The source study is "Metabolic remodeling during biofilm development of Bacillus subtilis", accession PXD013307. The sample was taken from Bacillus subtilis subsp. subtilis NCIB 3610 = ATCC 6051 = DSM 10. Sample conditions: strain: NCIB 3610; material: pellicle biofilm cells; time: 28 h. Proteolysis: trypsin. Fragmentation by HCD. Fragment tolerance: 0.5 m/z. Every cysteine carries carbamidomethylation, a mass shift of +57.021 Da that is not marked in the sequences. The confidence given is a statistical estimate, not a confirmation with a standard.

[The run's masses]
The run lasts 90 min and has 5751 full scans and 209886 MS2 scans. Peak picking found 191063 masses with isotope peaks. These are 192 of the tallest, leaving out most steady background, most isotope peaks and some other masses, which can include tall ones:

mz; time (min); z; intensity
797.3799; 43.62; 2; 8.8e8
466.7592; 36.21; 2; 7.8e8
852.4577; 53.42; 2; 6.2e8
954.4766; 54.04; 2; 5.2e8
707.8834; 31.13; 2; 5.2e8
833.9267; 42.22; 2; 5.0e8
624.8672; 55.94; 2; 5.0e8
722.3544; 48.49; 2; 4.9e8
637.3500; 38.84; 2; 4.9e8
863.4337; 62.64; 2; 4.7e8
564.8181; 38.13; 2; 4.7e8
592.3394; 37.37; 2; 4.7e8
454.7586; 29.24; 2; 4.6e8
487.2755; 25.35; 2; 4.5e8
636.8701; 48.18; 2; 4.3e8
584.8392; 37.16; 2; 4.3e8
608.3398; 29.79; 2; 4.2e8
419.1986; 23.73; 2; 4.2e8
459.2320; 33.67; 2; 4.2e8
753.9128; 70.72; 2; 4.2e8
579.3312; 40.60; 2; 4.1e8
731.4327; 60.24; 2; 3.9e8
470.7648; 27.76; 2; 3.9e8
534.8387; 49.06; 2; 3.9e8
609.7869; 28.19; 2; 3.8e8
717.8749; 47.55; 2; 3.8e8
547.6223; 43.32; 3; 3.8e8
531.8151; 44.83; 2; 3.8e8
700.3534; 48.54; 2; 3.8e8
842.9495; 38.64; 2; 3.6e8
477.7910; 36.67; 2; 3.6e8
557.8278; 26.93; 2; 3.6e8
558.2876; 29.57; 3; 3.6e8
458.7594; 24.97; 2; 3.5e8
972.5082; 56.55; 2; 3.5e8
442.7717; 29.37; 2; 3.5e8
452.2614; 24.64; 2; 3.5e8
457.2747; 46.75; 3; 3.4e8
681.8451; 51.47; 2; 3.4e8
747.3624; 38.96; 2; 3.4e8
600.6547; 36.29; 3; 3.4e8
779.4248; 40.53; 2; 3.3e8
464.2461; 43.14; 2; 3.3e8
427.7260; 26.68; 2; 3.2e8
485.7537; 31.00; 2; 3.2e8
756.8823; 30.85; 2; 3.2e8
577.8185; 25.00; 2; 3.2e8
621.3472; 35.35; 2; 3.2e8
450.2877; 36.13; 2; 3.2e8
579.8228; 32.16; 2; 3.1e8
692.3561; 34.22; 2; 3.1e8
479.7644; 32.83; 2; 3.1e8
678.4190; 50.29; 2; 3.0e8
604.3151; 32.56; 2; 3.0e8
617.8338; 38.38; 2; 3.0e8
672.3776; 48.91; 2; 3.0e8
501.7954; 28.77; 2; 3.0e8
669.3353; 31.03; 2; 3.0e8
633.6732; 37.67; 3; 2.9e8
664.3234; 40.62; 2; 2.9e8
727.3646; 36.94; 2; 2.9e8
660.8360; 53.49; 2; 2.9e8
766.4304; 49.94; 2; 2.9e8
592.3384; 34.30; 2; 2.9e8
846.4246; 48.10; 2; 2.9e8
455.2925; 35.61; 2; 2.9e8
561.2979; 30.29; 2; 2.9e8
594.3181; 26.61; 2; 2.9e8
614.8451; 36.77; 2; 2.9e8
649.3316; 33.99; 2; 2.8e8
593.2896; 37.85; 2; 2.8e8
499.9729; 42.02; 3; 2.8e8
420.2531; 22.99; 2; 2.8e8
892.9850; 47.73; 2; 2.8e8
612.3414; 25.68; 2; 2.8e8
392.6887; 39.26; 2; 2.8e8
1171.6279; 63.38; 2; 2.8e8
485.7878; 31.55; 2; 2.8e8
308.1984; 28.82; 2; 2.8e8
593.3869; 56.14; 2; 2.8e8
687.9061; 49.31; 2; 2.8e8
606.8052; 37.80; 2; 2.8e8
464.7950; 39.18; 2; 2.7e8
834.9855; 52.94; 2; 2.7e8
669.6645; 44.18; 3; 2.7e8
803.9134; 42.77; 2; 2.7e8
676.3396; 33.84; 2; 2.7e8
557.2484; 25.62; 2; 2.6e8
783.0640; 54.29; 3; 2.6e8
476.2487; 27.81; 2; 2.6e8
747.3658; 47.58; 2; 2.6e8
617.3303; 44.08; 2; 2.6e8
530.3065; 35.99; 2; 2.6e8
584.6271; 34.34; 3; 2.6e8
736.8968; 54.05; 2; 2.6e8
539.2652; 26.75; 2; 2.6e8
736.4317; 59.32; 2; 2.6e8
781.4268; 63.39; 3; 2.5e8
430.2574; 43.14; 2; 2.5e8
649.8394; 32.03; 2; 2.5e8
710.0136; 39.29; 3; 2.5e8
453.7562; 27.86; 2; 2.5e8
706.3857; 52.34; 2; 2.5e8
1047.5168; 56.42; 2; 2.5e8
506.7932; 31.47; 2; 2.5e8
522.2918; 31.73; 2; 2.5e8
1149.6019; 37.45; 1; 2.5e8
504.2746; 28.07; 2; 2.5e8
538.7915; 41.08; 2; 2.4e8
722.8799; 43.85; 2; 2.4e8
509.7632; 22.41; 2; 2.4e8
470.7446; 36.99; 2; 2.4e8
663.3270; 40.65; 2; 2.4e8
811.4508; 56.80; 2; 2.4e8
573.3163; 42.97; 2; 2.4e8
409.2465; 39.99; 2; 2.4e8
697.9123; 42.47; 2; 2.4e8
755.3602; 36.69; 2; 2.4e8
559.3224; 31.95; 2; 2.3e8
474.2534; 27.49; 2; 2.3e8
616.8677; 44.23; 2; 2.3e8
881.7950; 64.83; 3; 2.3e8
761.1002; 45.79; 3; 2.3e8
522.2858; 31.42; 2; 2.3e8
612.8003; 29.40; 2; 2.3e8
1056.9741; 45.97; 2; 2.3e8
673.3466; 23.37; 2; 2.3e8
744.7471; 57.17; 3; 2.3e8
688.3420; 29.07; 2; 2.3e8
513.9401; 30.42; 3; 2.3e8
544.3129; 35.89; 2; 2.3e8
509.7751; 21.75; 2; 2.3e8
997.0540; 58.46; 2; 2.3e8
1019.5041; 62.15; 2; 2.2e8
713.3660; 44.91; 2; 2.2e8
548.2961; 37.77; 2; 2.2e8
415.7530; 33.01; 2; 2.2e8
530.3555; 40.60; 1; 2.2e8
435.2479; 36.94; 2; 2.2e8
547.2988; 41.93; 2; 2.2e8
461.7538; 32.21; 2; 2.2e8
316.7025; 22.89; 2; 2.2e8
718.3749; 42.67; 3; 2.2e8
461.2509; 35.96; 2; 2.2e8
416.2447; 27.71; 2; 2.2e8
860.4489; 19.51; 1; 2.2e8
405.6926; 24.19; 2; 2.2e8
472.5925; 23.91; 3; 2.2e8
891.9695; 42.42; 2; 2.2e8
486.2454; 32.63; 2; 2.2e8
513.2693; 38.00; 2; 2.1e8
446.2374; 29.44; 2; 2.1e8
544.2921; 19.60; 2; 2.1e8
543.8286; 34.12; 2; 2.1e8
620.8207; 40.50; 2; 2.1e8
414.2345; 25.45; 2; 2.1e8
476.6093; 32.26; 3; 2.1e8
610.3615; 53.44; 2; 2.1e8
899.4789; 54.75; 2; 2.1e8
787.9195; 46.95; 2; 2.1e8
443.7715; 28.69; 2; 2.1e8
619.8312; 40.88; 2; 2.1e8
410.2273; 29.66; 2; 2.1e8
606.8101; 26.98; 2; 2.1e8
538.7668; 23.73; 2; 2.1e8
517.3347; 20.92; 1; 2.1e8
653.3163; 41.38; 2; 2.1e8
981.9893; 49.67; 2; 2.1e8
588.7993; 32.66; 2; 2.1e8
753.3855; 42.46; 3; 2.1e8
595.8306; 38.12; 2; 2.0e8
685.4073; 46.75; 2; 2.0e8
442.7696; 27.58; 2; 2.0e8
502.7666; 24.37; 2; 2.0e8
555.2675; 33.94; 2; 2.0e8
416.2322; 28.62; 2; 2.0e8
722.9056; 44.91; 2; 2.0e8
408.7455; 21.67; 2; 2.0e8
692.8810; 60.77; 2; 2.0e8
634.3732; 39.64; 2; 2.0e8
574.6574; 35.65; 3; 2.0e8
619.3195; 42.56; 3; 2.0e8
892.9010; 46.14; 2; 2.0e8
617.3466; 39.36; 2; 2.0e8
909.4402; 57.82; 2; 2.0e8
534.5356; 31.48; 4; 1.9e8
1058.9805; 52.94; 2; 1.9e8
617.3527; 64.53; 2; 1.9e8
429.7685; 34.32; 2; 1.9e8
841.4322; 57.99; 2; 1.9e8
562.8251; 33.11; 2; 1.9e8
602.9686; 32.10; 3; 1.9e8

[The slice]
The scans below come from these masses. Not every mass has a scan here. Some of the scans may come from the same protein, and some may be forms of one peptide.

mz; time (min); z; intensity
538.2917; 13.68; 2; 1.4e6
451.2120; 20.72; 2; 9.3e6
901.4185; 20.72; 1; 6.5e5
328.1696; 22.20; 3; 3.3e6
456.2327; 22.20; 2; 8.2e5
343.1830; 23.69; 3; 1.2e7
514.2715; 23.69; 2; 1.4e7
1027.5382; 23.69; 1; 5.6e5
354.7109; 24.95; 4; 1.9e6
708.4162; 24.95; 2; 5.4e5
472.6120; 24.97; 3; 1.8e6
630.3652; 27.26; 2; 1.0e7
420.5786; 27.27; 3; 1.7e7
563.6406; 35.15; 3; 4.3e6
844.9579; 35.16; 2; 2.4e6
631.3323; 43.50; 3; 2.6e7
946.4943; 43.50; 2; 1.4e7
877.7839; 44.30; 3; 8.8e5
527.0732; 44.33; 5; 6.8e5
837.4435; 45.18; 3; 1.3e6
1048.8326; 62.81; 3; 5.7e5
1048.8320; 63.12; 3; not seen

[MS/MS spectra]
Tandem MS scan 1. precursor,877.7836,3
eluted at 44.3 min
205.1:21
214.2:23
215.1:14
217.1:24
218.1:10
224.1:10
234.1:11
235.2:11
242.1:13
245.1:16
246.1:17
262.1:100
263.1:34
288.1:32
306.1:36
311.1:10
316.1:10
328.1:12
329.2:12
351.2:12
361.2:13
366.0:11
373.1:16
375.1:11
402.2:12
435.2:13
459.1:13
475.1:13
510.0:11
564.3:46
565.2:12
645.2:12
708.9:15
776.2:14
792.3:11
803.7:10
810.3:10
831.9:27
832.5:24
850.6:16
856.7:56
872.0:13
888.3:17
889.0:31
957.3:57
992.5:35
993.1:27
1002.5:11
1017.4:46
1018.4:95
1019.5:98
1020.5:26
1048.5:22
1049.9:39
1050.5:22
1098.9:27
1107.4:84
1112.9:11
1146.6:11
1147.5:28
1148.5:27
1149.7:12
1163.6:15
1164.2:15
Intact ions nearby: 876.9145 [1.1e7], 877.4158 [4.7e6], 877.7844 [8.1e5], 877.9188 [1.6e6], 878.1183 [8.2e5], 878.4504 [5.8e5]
Candidates, best first:
1. GM[+15.9949]TLNDAHIFVRPDQIKDEFIR (99%)
Protein: Threonine--tRNA ligase 1 (thrS, P18255)
Matched peaks: 205.1 [b2+], 288.1 [y2+], 306.1 [b3+], 435.2 [y3+], 564.3 [y4+], 565.2 [y4+ M+1], 708.9 [y11++], 792.3 [b14++], 831.9 [y13++], 856.7 [b15++], 872.0 [parent-H2O+++], 889.0 [y14++], 957.3 [y15++], 992.5 [y16++], 1048.5 [y8+], 1049.9 [y17++], 1107.4 [y18++], 1146.6 [y9-NH3+], 1163.6 [y9+ or y19++]

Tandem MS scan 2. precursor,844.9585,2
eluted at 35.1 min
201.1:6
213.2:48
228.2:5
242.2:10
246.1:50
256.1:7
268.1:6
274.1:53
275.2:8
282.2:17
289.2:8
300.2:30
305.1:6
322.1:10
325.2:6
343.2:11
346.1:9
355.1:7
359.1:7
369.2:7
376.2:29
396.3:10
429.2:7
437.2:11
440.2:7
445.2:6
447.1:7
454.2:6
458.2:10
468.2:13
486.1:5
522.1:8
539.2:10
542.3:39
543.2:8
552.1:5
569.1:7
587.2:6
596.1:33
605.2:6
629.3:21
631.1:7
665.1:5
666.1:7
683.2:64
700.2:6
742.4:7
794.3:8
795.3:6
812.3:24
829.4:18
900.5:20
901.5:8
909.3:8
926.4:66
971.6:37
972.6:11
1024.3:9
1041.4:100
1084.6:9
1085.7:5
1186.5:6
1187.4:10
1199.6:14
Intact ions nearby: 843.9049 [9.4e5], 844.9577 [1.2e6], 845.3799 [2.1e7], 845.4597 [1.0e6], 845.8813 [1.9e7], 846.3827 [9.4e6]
Candidates, best first:
1. GTTTEDIAASISPGLKK (99%)
Protein: Threonine--tRNA ligase 1 (thrS, P18255)
Matched peaks: 242.2 [b3-H2O+], 275.2 [y2+], 343.2 [b4-H2O+], 445.2 [y4+], 542.3 [y5+], 543.2 [y5+ M+1], 587.2 [b6-H2O+], 605.2 [b6+], 629.3 [y6+], 700.2 [b7-H2O+], 742.4 [y7+], 812.3 [y8-NH3+], 829.4 [y8+], 900.5 [y9+], 901.5 [y9+ M+1], 971.6 [y10+], 972.6 [y10+ M+1], 1084.6 [y11+], 1085.7 [y11+ M+1], 1199.6 [y12+]

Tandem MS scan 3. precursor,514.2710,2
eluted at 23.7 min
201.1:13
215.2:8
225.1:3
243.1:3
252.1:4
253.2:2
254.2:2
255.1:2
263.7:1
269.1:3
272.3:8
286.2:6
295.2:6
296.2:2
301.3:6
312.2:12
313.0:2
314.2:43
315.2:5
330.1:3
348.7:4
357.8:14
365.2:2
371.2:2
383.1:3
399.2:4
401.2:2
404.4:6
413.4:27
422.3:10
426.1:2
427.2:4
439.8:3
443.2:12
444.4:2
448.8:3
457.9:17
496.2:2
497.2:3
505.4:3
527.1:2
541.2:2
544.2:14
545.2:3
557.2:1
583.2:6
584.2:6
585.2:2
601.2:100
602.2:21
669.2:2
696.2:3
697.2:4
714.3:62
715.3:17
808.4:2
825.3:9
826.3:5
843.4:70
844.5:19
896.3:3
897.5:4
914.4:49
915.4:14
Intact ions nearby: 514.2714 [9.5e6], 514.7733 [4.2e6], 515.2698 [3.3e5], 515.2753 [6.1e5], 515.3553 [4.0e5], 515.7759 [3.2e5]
Candidates, best first:
1. IAELGTMHR (99%)
Protein: Threonine--tRNA ligase 1 (thrS, P18255)
Matched peaks: 286.2 [a3+], 301.3 [y5++], 312.2 [y2+], 314.2 [b3+], 357.8 [y6++], 399.2 [a4+], 413.4 [y7-H2O++], 422.3 [y7++], 426.1 [y3-NH3+], 427.2 [b4+], 443.2 [y3+], 444.4 [y3+ M+1], 457.9 [y8++], 505.4 [parent-H2O++], 544.2 [y4+], 545.2 [y4+ M+1], 583.2 [y5-H2O+], 584.2 [y5-NH3+], 601.2 [y5+], 602.2 [y5+ M+1], 714.3 [y6+], 715.3 [y6+ M+1], 825.3 [y7-H2O+ or a8+], 843.4 [y7+], 844.5 [y7+ M+1], 896.3 [y8-H2O+], 914.4 [y8+], 915.4 [y8+ M+1]

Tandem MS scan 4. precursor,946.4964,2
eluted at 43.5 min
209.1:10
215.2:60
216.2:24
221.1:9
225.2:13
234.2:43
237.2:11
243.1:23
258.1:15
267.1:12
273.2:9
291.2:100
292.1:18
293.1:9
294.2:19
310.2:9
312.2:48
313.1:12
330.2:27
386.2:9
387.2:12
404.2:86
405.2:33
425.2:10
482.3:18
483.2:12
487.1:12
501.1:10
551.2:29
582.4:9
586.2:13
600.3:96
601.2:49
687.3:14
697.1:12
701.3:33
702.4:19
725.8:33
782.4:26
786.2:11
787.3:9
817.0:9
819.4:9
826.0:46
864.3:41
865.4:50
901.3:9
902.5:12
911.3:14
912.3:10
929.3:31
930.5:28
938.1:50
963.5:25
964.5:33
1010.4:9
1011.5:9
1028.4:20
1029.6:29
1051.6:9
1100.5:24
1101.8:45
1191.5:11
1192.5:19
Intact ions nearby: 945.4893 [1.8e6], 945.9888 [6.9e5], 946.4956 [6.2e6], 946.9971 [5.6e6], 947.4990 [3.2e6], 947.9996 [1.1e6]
Candidates, best first:
1. EISLGYEHVYTPVLGSK (99%)
Protein: Threonine--tRNA ligase 1 (thrS, P18255)
Matched peaks: 215.2 [a2+], 234.2 [y2+], 243.1 [b2+], 291.2 [y3+], 312.2 [b3-H2O+], 330.2 [b3+], 386.2 [y4-H2O+], 404.2 [y4+], 405.2 [y4+ M+1], 425.2 [b4-H2O+], 482.3 [b5-H2O+ or y9++], 600.3 [y6+], 601.2 [y6+ M+1], 701.3 [y7+], 702.4 [y7+ M+1], 725.8 [y13++], 864.3 [y8+], 901.3 [a8+], 911.3 [b8-H2O+], 929.3 [b8+], 963.5 [y9+], 1010.4 [b9-H2O+], 1028.4 [b9+], 1100.5 [y10+], 1191.5 [b10+]

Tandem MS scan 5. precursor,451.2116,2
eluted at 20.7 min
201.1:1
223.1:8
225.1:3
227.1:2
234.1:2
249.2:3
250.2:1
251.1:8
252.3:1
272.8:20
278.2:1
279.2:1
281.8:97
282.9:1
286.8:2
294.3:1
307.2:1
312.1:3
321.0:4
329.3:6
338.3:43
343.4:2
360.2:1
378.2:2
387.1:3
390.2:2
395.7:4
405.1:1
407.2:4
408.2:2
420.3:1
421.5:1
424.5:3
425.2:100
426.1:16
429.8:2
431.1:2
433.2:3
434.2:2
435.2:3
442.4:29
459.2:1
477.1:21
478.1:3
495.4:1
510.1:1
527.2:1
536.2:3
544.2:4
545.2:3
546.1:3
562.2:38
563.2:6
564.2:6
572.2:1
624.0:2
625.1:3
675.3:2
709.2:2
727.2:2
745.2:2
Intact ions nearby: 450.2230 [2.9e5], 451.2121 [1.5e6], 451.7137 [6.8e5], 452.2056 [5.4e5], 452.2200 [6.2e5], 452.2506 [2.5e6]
Candidates, best first:
1. [-17.0265]-QDIHSYR (99%)
Protein: Threonine--tRNA ligase 1 (thrS, P18255)
Matched peaks: 227.1 [b2+], 272.8 [y4-H2O++], 281.8 [y4++], 312.1 [a3+], 321.0 [y2-NH3+], 338.3 [y5++], 395.7 [y6++], 407.2 [y3-H2O+], 425.2 [y3+], 426.1 [y3+ M+1], 442.4 [parent-H2O++], 477.1 [b4+], 478.1 [b4+ M+1], 536.2 [a5+], 544.2 [y4-H2O+], 546.1 [b5-H2O+], 562.2 [y4+], 563.2 [y4+ M+1], 564.2 [b5+], 709.2 [b6-H2O+]

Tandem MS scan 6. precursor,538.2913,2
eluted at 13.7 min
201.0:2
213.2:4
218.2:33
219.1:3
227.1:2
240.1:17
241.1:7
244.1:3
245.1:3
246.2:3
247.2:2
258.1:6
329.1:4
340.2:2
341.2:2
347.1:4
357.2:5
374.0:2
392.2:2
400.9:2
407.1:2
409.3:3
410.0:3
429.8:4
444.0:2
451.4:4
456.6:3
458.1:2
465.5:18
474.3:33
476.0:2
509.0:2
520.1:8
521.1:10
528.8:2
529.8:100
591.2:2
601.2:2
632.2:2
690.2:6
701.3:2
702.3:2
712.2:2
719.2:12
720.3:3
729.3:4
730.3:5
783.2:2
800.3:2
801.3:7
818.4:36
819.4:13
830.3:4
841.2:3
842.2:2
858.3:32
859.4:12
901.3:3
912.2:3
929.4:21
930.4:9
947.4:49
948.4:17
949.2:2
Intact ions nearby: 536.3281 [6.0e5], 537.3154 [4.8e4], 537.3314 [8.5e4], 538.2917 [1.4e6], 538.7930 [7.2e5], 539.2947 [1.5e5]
Candidates, best first:
1. KEVSREEAK (99%)
Protein: Threonine--tRNA ligase 1 (thrS, P18255)
Matched peaks: 218.2 [y2+], 240.1 [b2-H2O+], 258.1 [b2+], 340.2 [b3-NH3+], 347.1 [y3+], 357.2 [b3+], 458.1 [y4-H2O+], 465.5 [b8++ or y8-H2O++], 474.3 [y8++], 702.3 [y6-NH3+], 712.2 [b6-NH3+], 719.2 [y6+], 720.3 [y6+ M+1], 729.3 [b6+], 800.3 [y7-H2O+], 801.3 [y7-NH3+], 818.4 [y7+], 819.4 [y7+ M+1], 858.3 [b7+], 859.4 [b7+ M+1], 929.4 [b8+], 947.4 [y8+], 948.4 [y8+ M+1]

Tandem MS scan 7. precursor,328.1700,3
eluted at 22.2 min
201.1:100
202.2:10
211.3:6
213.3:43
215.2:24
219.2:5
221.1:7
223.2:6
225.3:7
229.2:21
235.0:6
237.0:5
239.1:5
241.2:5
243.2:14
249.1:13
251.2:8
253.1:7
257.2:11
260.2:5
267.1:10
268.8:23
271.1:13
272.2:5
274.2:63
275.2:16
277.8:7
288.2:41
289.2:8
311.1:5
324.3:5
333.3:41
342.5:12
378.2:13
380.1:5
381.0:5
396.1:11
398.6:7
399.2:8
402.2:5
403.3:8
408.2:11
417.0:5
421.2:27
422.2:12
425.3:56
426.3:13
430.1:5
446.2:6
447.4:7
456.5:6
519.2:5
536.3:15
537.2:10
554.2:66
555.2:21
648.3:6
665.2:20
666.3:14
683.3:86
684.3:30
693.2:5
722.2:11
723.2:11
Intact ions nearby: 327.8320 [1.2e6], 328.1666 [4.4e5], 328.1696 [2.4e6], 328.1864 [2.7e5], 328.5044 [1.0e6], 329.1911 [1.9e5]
Candidates, best first:
1. ADLEEHLR (99%)
Protein: Threonine--tRNA ligase 1 (thrS, P18255)
Matched peaks: 213.3 [y3++], 215.2 [b4++], 277.8 [y4++], 288.2 [y2+], 342.5 [y5++], 408.2 [y3-NH3+], 425.3 [y3+], 426.3 [y3+ M+1], 554.2 [y4+], 555.2 [y4+ M+1], 683.3 [y5+], 684.3 [y5+ M+1]

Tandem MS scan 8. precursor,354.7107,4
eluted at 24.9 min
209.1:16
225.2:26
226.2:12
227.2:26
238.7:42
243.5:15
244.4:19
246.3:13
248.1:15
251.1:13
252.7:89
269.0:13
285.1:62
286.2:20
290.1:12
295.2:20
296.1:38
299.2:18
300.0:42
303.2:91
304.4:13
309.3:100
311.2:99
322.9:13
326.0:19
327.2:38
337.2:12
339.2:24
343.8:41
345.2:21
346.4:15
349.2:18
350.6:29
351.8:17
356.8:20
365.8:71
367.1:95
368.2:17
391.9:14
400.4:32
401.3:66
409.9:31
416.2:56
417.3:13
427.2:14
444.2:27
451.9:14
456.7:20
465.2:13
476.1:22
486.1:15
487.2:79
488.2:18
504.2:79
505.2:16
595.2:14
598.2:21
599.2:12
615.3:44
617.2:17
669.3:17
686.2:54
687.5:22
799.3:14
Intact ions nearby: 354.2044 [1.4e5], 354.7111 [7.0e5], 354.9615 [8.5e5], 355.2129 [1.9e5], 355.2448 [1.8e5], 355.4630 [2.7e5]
Candidates, best first:
1. HSAAHLLAQAIKR (99%)
Protein: Threonine--tRNA ligase 1 (thrS, P18255)
Matched peaks: 225.2 [b2+], 252.7 [b5++], 285.1 [y2-H2O+], 296.1 [b3+], 303.2 [y2+], 309.3 [b6++], 343.8 [y6++], 365.8 [b7++], 367.1 [b4+], 368.2 [b4+ M+1], 400.4 [y7++], 401.3 [b8++], 416.2 [y3+], 417.3 [y3+ M+1], 465.2 [b9++], 486.1 [b5-H2O+], 487.2 [y4+], 488.2 [y4+ M+1], 504.2 [b5+], 505.2 [b5+ M+1], 615.3 [y5+], 617.2 [b6+], 686.2 [y6+]

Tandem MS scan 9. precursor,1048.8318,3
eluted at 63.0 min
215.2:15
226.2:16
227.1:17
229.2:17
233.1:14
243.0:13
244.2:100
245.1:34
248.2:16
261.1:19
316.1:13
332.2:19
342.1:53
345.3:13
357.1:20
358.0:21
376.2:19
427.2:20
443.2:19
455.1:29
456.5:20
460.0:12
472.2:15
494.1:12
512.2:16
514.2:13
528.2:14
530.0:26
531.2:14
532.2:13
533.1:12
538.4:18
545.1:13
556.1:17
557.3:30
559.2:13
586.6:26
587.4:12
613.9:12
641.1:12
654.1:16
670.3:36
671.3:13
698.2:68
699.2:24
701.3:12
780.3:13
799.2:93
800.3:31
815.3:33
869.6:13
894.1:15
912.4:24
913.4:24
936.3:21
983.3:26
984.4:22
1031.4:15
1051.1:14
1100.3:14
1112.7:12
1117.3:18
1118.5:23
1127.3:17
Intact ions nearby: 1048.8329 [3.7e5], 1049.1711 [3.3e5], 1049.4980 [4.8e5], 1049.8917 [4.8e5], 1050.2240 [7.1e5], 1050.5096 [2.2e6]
Candidates, best first:
1. FGVGPVIENGFYYDVEMDEAITPEDLPK (90%)
Protein: Threonine--tRNA ligase 1 (thrS, P18255)
Matched peaks: 244.2 [y2+], 357.1 [y3+], 455.1 [y4-NH3+], 472.2 [y4+], 557.3 [b6+], 670.3 [b7+], 671.3 [b7+ M+1], 698.2 [y6+], 699.2 [y6+ M+1], 799.2 [y7+ or b8+], 912.4 [y8+], 913.4 [b9+], 983.3 [y9+], 1117.3 [b11+ or b20++]

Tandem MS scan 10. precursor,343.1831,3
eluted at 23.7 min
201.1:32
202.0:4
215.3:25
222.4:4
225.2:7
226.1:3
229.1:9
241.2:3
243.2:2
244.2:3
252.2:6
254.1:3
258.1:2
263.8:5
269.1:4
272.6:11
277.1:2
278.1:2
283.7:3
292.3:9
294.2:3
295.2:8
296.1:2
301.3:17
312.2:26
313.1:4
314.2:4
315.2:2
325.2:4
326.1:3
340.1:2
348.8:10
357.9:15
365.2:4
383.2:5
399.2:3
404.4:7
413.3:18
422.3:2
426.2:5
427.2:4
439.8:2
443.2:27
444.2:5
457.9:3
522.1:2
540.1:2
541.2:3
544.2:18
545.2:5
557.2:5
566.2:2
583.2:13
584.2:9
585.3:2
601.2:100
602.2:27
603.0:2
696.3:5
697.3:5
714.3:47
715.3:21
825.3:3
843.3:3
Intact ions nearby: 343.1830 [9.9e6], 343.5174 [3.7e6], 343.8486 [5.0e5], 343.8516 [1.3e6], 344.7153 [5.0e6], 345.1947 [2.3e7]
Same neutral mass as scan 3, in a different charge state and at about the same time. Shared peaks include scan 3's y4+, y5+, y5++, y6+, y6++, y7+, y7++ and y8++.
Candidates, best first:
1. IAELGTMHR (99%)
Protein: Threonine--tRNA ligase 1 (thrS, P18255)
Matched peaks: 201.1 [y5+++], 272.6 [y4++], 295.2 [y2-NH3+], 301.3 [y5++], 312.2 [y2+], 348.8 [y6-H2O++], 357.9 [y6++], 413.3 [y7-H2O++], 422.3 [y7++], 426.2 [y3-NH3+], 443.2 [y3+], 444.2 [y3+ M+1], 457.9 [y8++], 544.2 [y4+], 545.2 [y4+ M+1], 583.2 [y5-H2O+], 585.3 [b6+], 601.2 [y5+], 602.2 [y5+ M+1], 714.3 [y6+], 715.3 [y6+ M+1], 843.3 [y7+]

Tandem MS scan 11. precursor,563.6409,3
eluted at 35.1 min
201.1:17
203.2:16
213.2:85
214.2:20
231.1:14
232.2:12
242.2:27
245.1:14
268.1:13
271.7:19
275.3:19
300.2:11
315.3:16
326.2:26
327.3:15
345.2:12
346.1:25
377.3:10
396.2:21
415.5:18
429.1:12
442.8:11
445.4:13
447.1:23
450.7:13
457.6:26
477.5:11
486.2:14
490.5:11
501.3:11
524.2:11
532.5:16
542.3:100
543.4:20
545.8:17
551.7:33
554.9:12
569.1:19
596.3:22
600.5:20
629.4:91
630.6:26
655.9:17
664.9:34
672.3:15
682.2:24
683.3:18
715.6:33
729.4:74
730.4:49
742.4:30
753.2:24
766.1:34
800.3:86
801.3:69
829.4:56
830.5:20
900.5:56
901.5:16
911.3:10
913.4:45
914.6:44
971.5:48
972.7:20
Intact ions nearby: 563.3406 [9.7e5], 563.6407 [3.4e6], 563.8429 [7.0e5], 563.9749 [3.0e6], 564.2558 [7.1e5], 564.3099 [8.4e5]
The same neutral mass as scan 2, in a different charge state and at about the same time. Recurring here: scan 2's y2+, y5+, y6+, y7+, y8+, y9+ and y10+.
Candidates, best first:
1. GTTTEDIAASISPGLKK (99%)
Protein: Threonine--tRNA ligase 1 (thrS, P18255)
Matched peaks: 275.3 [y2+], 315.3 [y6++], 415.5 [y8++], 450.7 [y9++], 486.2 [y10++], 542.3 [y5+], 543.4 [y5+ M+1], 600.5 [y12++], 629.4 [y6+], 664.9 [y13++], 715.6 [y14++], 742.4 [y7+], 766.1 [y15++], 829.4 [y8+], 830.5 [y8+ M+1], 900.5 [y9+], 901.5 [y9+ M+1], 971.5 [y10+], 972.7 [y10+ M+1]

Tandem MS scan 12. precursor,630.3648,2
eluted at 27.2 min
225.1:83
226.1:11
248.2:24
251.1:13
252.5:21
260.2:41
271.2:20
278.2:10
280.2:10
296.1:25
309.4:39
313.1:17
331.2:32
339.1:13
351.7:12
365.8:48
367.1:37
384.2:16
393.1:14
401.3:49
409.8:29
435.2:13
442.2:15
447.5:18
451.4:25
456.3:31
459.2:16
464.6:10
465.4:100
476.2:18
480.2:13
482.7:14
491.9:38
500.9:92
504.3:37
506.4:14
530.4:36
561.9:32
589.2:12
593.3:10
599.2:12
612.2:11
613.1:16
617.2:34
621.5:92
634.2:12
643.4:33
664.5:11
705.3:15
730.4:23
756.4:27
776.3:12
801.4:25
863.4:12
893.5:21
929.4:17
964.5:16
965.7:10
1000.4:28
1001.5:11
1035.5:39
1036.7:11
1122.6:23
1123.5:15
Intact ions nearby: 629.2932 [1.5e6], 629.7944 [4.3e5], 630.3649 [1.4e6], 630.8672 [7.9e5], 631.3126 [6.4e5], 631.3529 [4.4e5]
Compared with scan 8, this peptide measures about 156.10 Da lighter. Recurring here: scan 8's b3+, b4+, b5+, b6+, b6++, b7++, b8++ and b9++. Moved by the same mass: that scan's y3+ to 260.2 (y2+ here), y4+ to 331.2 (y3+ here), y5+ to 459.2 (y4+ here), y6+ to 530.4 (y5+ here).
Candidates, best first:
1. HSAAHLLAQAIK (99%)
Protein: Threonine--tRNA ligase 1 (thrS, P18255)
Matched peaks: 225.1 [b2+], 260.2 [y2+], 296.1 [b3+], 309.4 [b6++], 331.2 [y3+], 339.1 [a4+], 365.8 [b7++], 367.1 [b4+], 401.3 [b8++], 442.2 [y4-NH3+], 459.2 [y4+], 465.4 [b9++], 476.2 [a5+], 482.7 [y9++], 500.9 [b10++], 504.3 [b5+], 530.4 [y5+], 561.9 [y11++], 589.2 [a6+], 599.2 [b6-H2O+], 617.2 [b6+], 621.5 [parent-H2O++], 643.4 [y6+], 730.4 [b7+], 756.4 [y7+], 801.4 [b8+], 893.5 [y8+], 929.4 [b9+], 964.5 [y9+], 1000.4 [b10+], 1001.5 [b10+ M+1], 1035.5 [y10+], 1036.7 [y10+ M+1], 1122.6 [y11+], 1123.5 [y11+ M+1]

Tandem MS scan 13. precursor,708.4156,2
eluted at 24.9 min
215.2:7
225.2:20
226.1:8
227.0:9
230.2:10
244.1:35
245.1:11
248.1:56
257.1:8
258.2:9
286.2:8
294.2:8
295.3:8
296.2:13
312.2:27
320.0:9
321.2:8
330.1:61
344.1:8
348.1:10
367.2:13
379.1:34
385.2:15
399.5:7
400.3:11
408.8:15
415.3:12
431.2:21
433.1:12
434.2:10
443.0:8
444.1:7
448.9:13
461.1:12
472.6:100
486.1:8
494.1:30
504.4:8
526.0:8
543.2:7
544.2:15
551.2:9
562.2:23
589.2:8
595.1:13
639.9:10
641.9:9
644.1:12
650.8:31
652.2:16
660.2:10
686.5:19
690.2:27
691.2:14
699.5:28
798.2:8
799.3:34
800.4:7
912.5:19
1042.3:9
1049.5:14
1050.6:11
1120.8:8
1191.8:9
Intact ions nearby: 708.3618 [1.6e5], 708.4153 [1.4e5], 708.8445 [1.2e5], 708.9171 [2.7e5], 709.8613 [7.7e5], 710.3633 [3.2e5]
The same neutral mass as scan 8, at another charge and at about the same time. Recurring here: that scan's b2+, b3+, b4+, b5+, y6+ and y7++.
Candidates, best first:
1. HSAAHLLAQAIKR (99%)
Protein: Threonine--tRNA ligase 1 (thrS, P18255)
Matched peaks: 225.2 [b2+], 286.2 [y2-NH3+], 296.2 [b3+], 367.2 [b4+], 400.3 [y7++], 486.1 [b5-H2O+], 504.4 [b5+], 639.9 [y12++], 686.5 [y6+], 699.5 [parent-H2O++], 799.3 [y7+], 800.4 [y7+ M+1], 912.5 [y8+ or b9-NH3+], 1049.5 [y9+], 1050.6 [y9+ M+1], 1120.8 [y10+], 1191.8 [y11+]

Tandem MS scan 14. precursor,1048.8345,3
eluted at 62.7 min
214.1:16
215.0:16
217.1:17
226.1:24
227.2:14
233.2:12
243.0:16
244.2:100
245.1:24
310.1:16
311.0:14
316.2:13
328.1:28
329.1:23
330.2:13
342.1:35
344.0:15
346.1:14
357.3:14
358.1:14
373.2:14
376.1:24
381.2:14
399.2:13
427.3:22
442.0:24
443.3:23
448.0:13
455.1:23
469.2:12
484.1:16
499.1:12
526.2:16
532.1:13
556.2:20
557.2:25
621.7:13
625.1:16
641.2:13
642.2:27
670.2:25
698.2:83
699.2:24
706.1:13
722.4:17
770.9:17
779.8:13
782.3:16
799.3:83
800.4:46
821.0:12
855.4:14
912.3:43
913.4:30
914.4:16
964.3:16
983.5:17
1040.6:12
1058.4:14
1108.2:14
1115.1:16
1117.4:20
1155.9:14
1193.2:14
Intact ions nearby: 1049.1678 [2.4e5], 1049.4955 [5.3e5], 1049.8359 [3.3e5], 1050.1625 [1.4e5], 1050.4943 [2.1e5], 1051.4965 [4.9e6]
The same precursor as scan 9 and at about the same time. Shared peaks include scan 9's b6+, b7+, y2+, y6+, y8+ and y9+.
Candidates, best first:
1. FGVGPVIENGFYYDVEMDEAITPEDLPK (90%)
Protein: Threonine--tRNA ligase 1 (thrS, P18255)
Matched peaks: 226.1 [y2-H2O+], 244.2 [y2+], 557.2 [b6+], 642.2 [a7+], 670.2 [b7+], 698.2 [y6+], 699.2 [y6+ M+1], 770.9 [b14-H2O++], 779.8 [b14++], 799.3 [y7+ or b8+], 912.3 [y8+], 983.5 [y9+], 1117.4 [b11+]

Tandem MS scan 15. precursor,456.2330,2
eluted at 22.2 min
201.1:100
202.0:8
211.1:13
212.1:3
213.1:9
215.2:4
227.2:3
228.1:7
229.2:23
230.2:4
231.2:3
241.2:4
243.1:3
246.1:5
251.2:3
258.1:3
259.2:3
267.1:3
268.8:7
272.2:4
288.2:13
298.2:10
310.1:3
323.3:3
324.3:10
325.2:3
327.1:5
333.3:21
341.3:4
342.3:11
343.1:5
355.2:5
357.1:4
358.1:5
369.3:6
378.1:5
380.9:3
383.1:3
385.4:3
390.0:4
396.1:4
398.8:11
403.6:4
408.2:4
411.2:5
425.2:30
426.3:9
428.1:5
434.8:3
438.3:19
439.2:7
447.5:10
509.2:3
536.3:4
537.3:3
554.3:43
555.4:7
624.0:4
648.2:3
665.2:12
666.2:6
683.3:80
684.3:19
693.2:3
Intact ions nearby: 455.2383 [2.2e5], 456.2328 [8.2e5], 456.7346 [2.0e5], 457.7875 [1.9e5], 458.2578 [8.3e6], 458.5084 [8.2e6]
Against scan 7, the neutral mass is about 71.04 Da lighter. The peaks in common include scan 7's y2+, y3+, y4+, y5+ and y5++.
Candidates, best first:
1. DLEEHLR (80%)
2. DIEEHLR (15%)
Protein: Threonine--tRNA ligase 1 (thrS, P18255)
Matched peaks for the leading candidate: 201.1 [a2+], 211.1 [b2-H2O+], 229.2 [b2+], 288.2 [y2+], 333.3 [y5-H2O++], 342.3 [y5++], 358.1 [b3+], 398.8 [y6++], 425.2 [y3+], 426.3 [y3+ M+1], 447.5 [parent-H2O++], 536.3 [y4-H2O+], 554.3 [y4+], 555.4 [y4+ M+1], 665.2 [y5-H2O+], 683.3 [y5+], 684.3 [y5+ M+1]

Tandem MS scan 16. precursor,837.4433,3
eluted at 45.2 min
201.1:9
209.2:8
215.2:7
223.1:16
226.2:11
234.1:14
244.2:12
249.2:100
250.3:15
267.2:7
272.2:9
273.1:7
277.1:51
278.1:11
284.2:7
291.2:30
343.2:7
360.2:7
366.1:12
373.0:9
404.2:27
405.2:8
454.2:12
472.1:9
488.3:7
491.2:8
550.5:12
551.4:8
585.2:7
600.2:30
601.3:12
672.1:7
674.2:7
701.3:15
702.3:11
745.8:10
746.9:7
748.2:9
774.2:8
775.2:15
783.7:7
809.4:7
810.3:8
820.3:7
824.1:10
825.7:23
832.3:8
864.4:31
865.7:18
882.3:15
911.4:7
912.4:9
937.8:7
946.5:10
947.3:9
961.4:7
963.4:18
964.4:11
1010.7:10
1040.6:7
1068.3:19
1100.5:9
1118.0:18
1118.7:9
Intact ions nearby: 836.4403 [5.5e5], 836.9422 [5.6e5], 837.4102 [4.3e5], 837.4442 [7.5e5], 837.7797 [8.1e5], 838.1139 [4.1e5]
Compared with scan 4, this peptide measures about 618.33 Da heavier. Shared peaks include scan 4's y2+, y3+, y4+, y6+, y7+, y8+, y9+ and y10+.
Candidates, best first:
1. YIVDKEISLGYEHVYTPVLGSK (99%)
Protein: Threonine--tRNA ligase 1 (thrS, P18255)
Matched peaks: 234.1 [y2+], 249.2 [a2+], 277.1 [b2+], 291.2 [y3+], 404.2 [y4+], 405.2 [y4+ M+1], 491.2 [b4+], 600.2 [y6+], 674.2 [y18+++], 701.3 [y7+], 748.2 [b6+], 774.2 [b13++], 824.1 [b14++], 825.7 [y15++], 864.4 [y8+], 882.3 [y16++], 946.5 [y17++ or y9-NH3+], 963.4 [y9+], 964.4 [y9+ M+1], 1010.7 [y18++], 1068.3 [y19++], 1100.5 [y10+], 1118.0 [y20++]

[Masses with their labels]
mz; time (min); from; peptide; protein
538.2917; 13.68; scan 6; KEVSREEAK; thrS
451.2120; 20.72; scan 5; [-17.0265]-QDIHSYR; thrS
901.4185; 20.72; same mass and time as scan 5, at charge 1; [-17.0265]-QDIHSYR; thrS
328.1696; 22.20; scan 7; ADLEEHLR; thrS
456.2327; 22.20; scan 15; DLEEHLR (I or L uncertain); thrS
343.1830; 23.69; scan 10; IAELGTMHR; thrS
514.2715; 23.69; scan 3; IAELGTMHR; thrS
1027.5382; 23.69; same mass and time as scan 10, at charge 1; IAELGTMHR; thrS
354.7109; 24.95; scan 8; HSAAHLLAQAIKR; thrS
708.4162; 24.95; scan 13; HSAAHLLAQAIKR; thrS
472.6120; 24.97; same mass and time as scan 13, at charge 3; HSAAHLLAQAIKR; thrS
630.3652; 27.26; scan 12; HSAAHLLAQAIK; thrS
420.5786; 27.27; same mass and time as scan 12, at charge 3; HSAAHLLAQAIK; thrS
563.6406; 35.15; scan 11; GTTTEDIAASISPGLKK; thrS
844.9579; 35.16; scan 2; GTTTEDIAASISPGLKK; thrS
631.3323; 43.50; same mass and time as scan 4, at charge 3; EISLGYEHVYTPVLGSK; thrS
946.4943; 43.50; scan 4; EISLGYEHVYTPVLGSK; thrS
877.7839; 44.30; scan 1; GM[+15.9949]TLNDAHIFVRPDQIKDEFIR; thrS
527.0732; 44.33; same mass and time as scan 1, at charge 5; GM[+15.9949]TLNDAHIFVRPDQIKDEFIR; thrS
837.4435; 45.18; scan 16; YIVDKEISLGYEHVYTPVLGSK; thrS
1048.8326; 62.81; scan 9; FGVGPVIENGFYYDVEMDEAITPEDLPK; thrS
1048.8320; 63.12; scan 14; FGVGPVIENGFYYDVEMDEAITPEDLPK; thrS

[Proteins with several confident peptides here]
- Scans 1, 2, 3, 4, 5, 6, 7, 8, 9, 10, 11, 12, 13, 14, 15 and 16: 12 peptides of Threonine--tRNA ligase 1 (thrS, P18255). These scans cover residues 20-36, 76-88, 95-122, 140-148, 229-236, 283-304, 347-353, 359-367 and 382-403 of its 643 residues.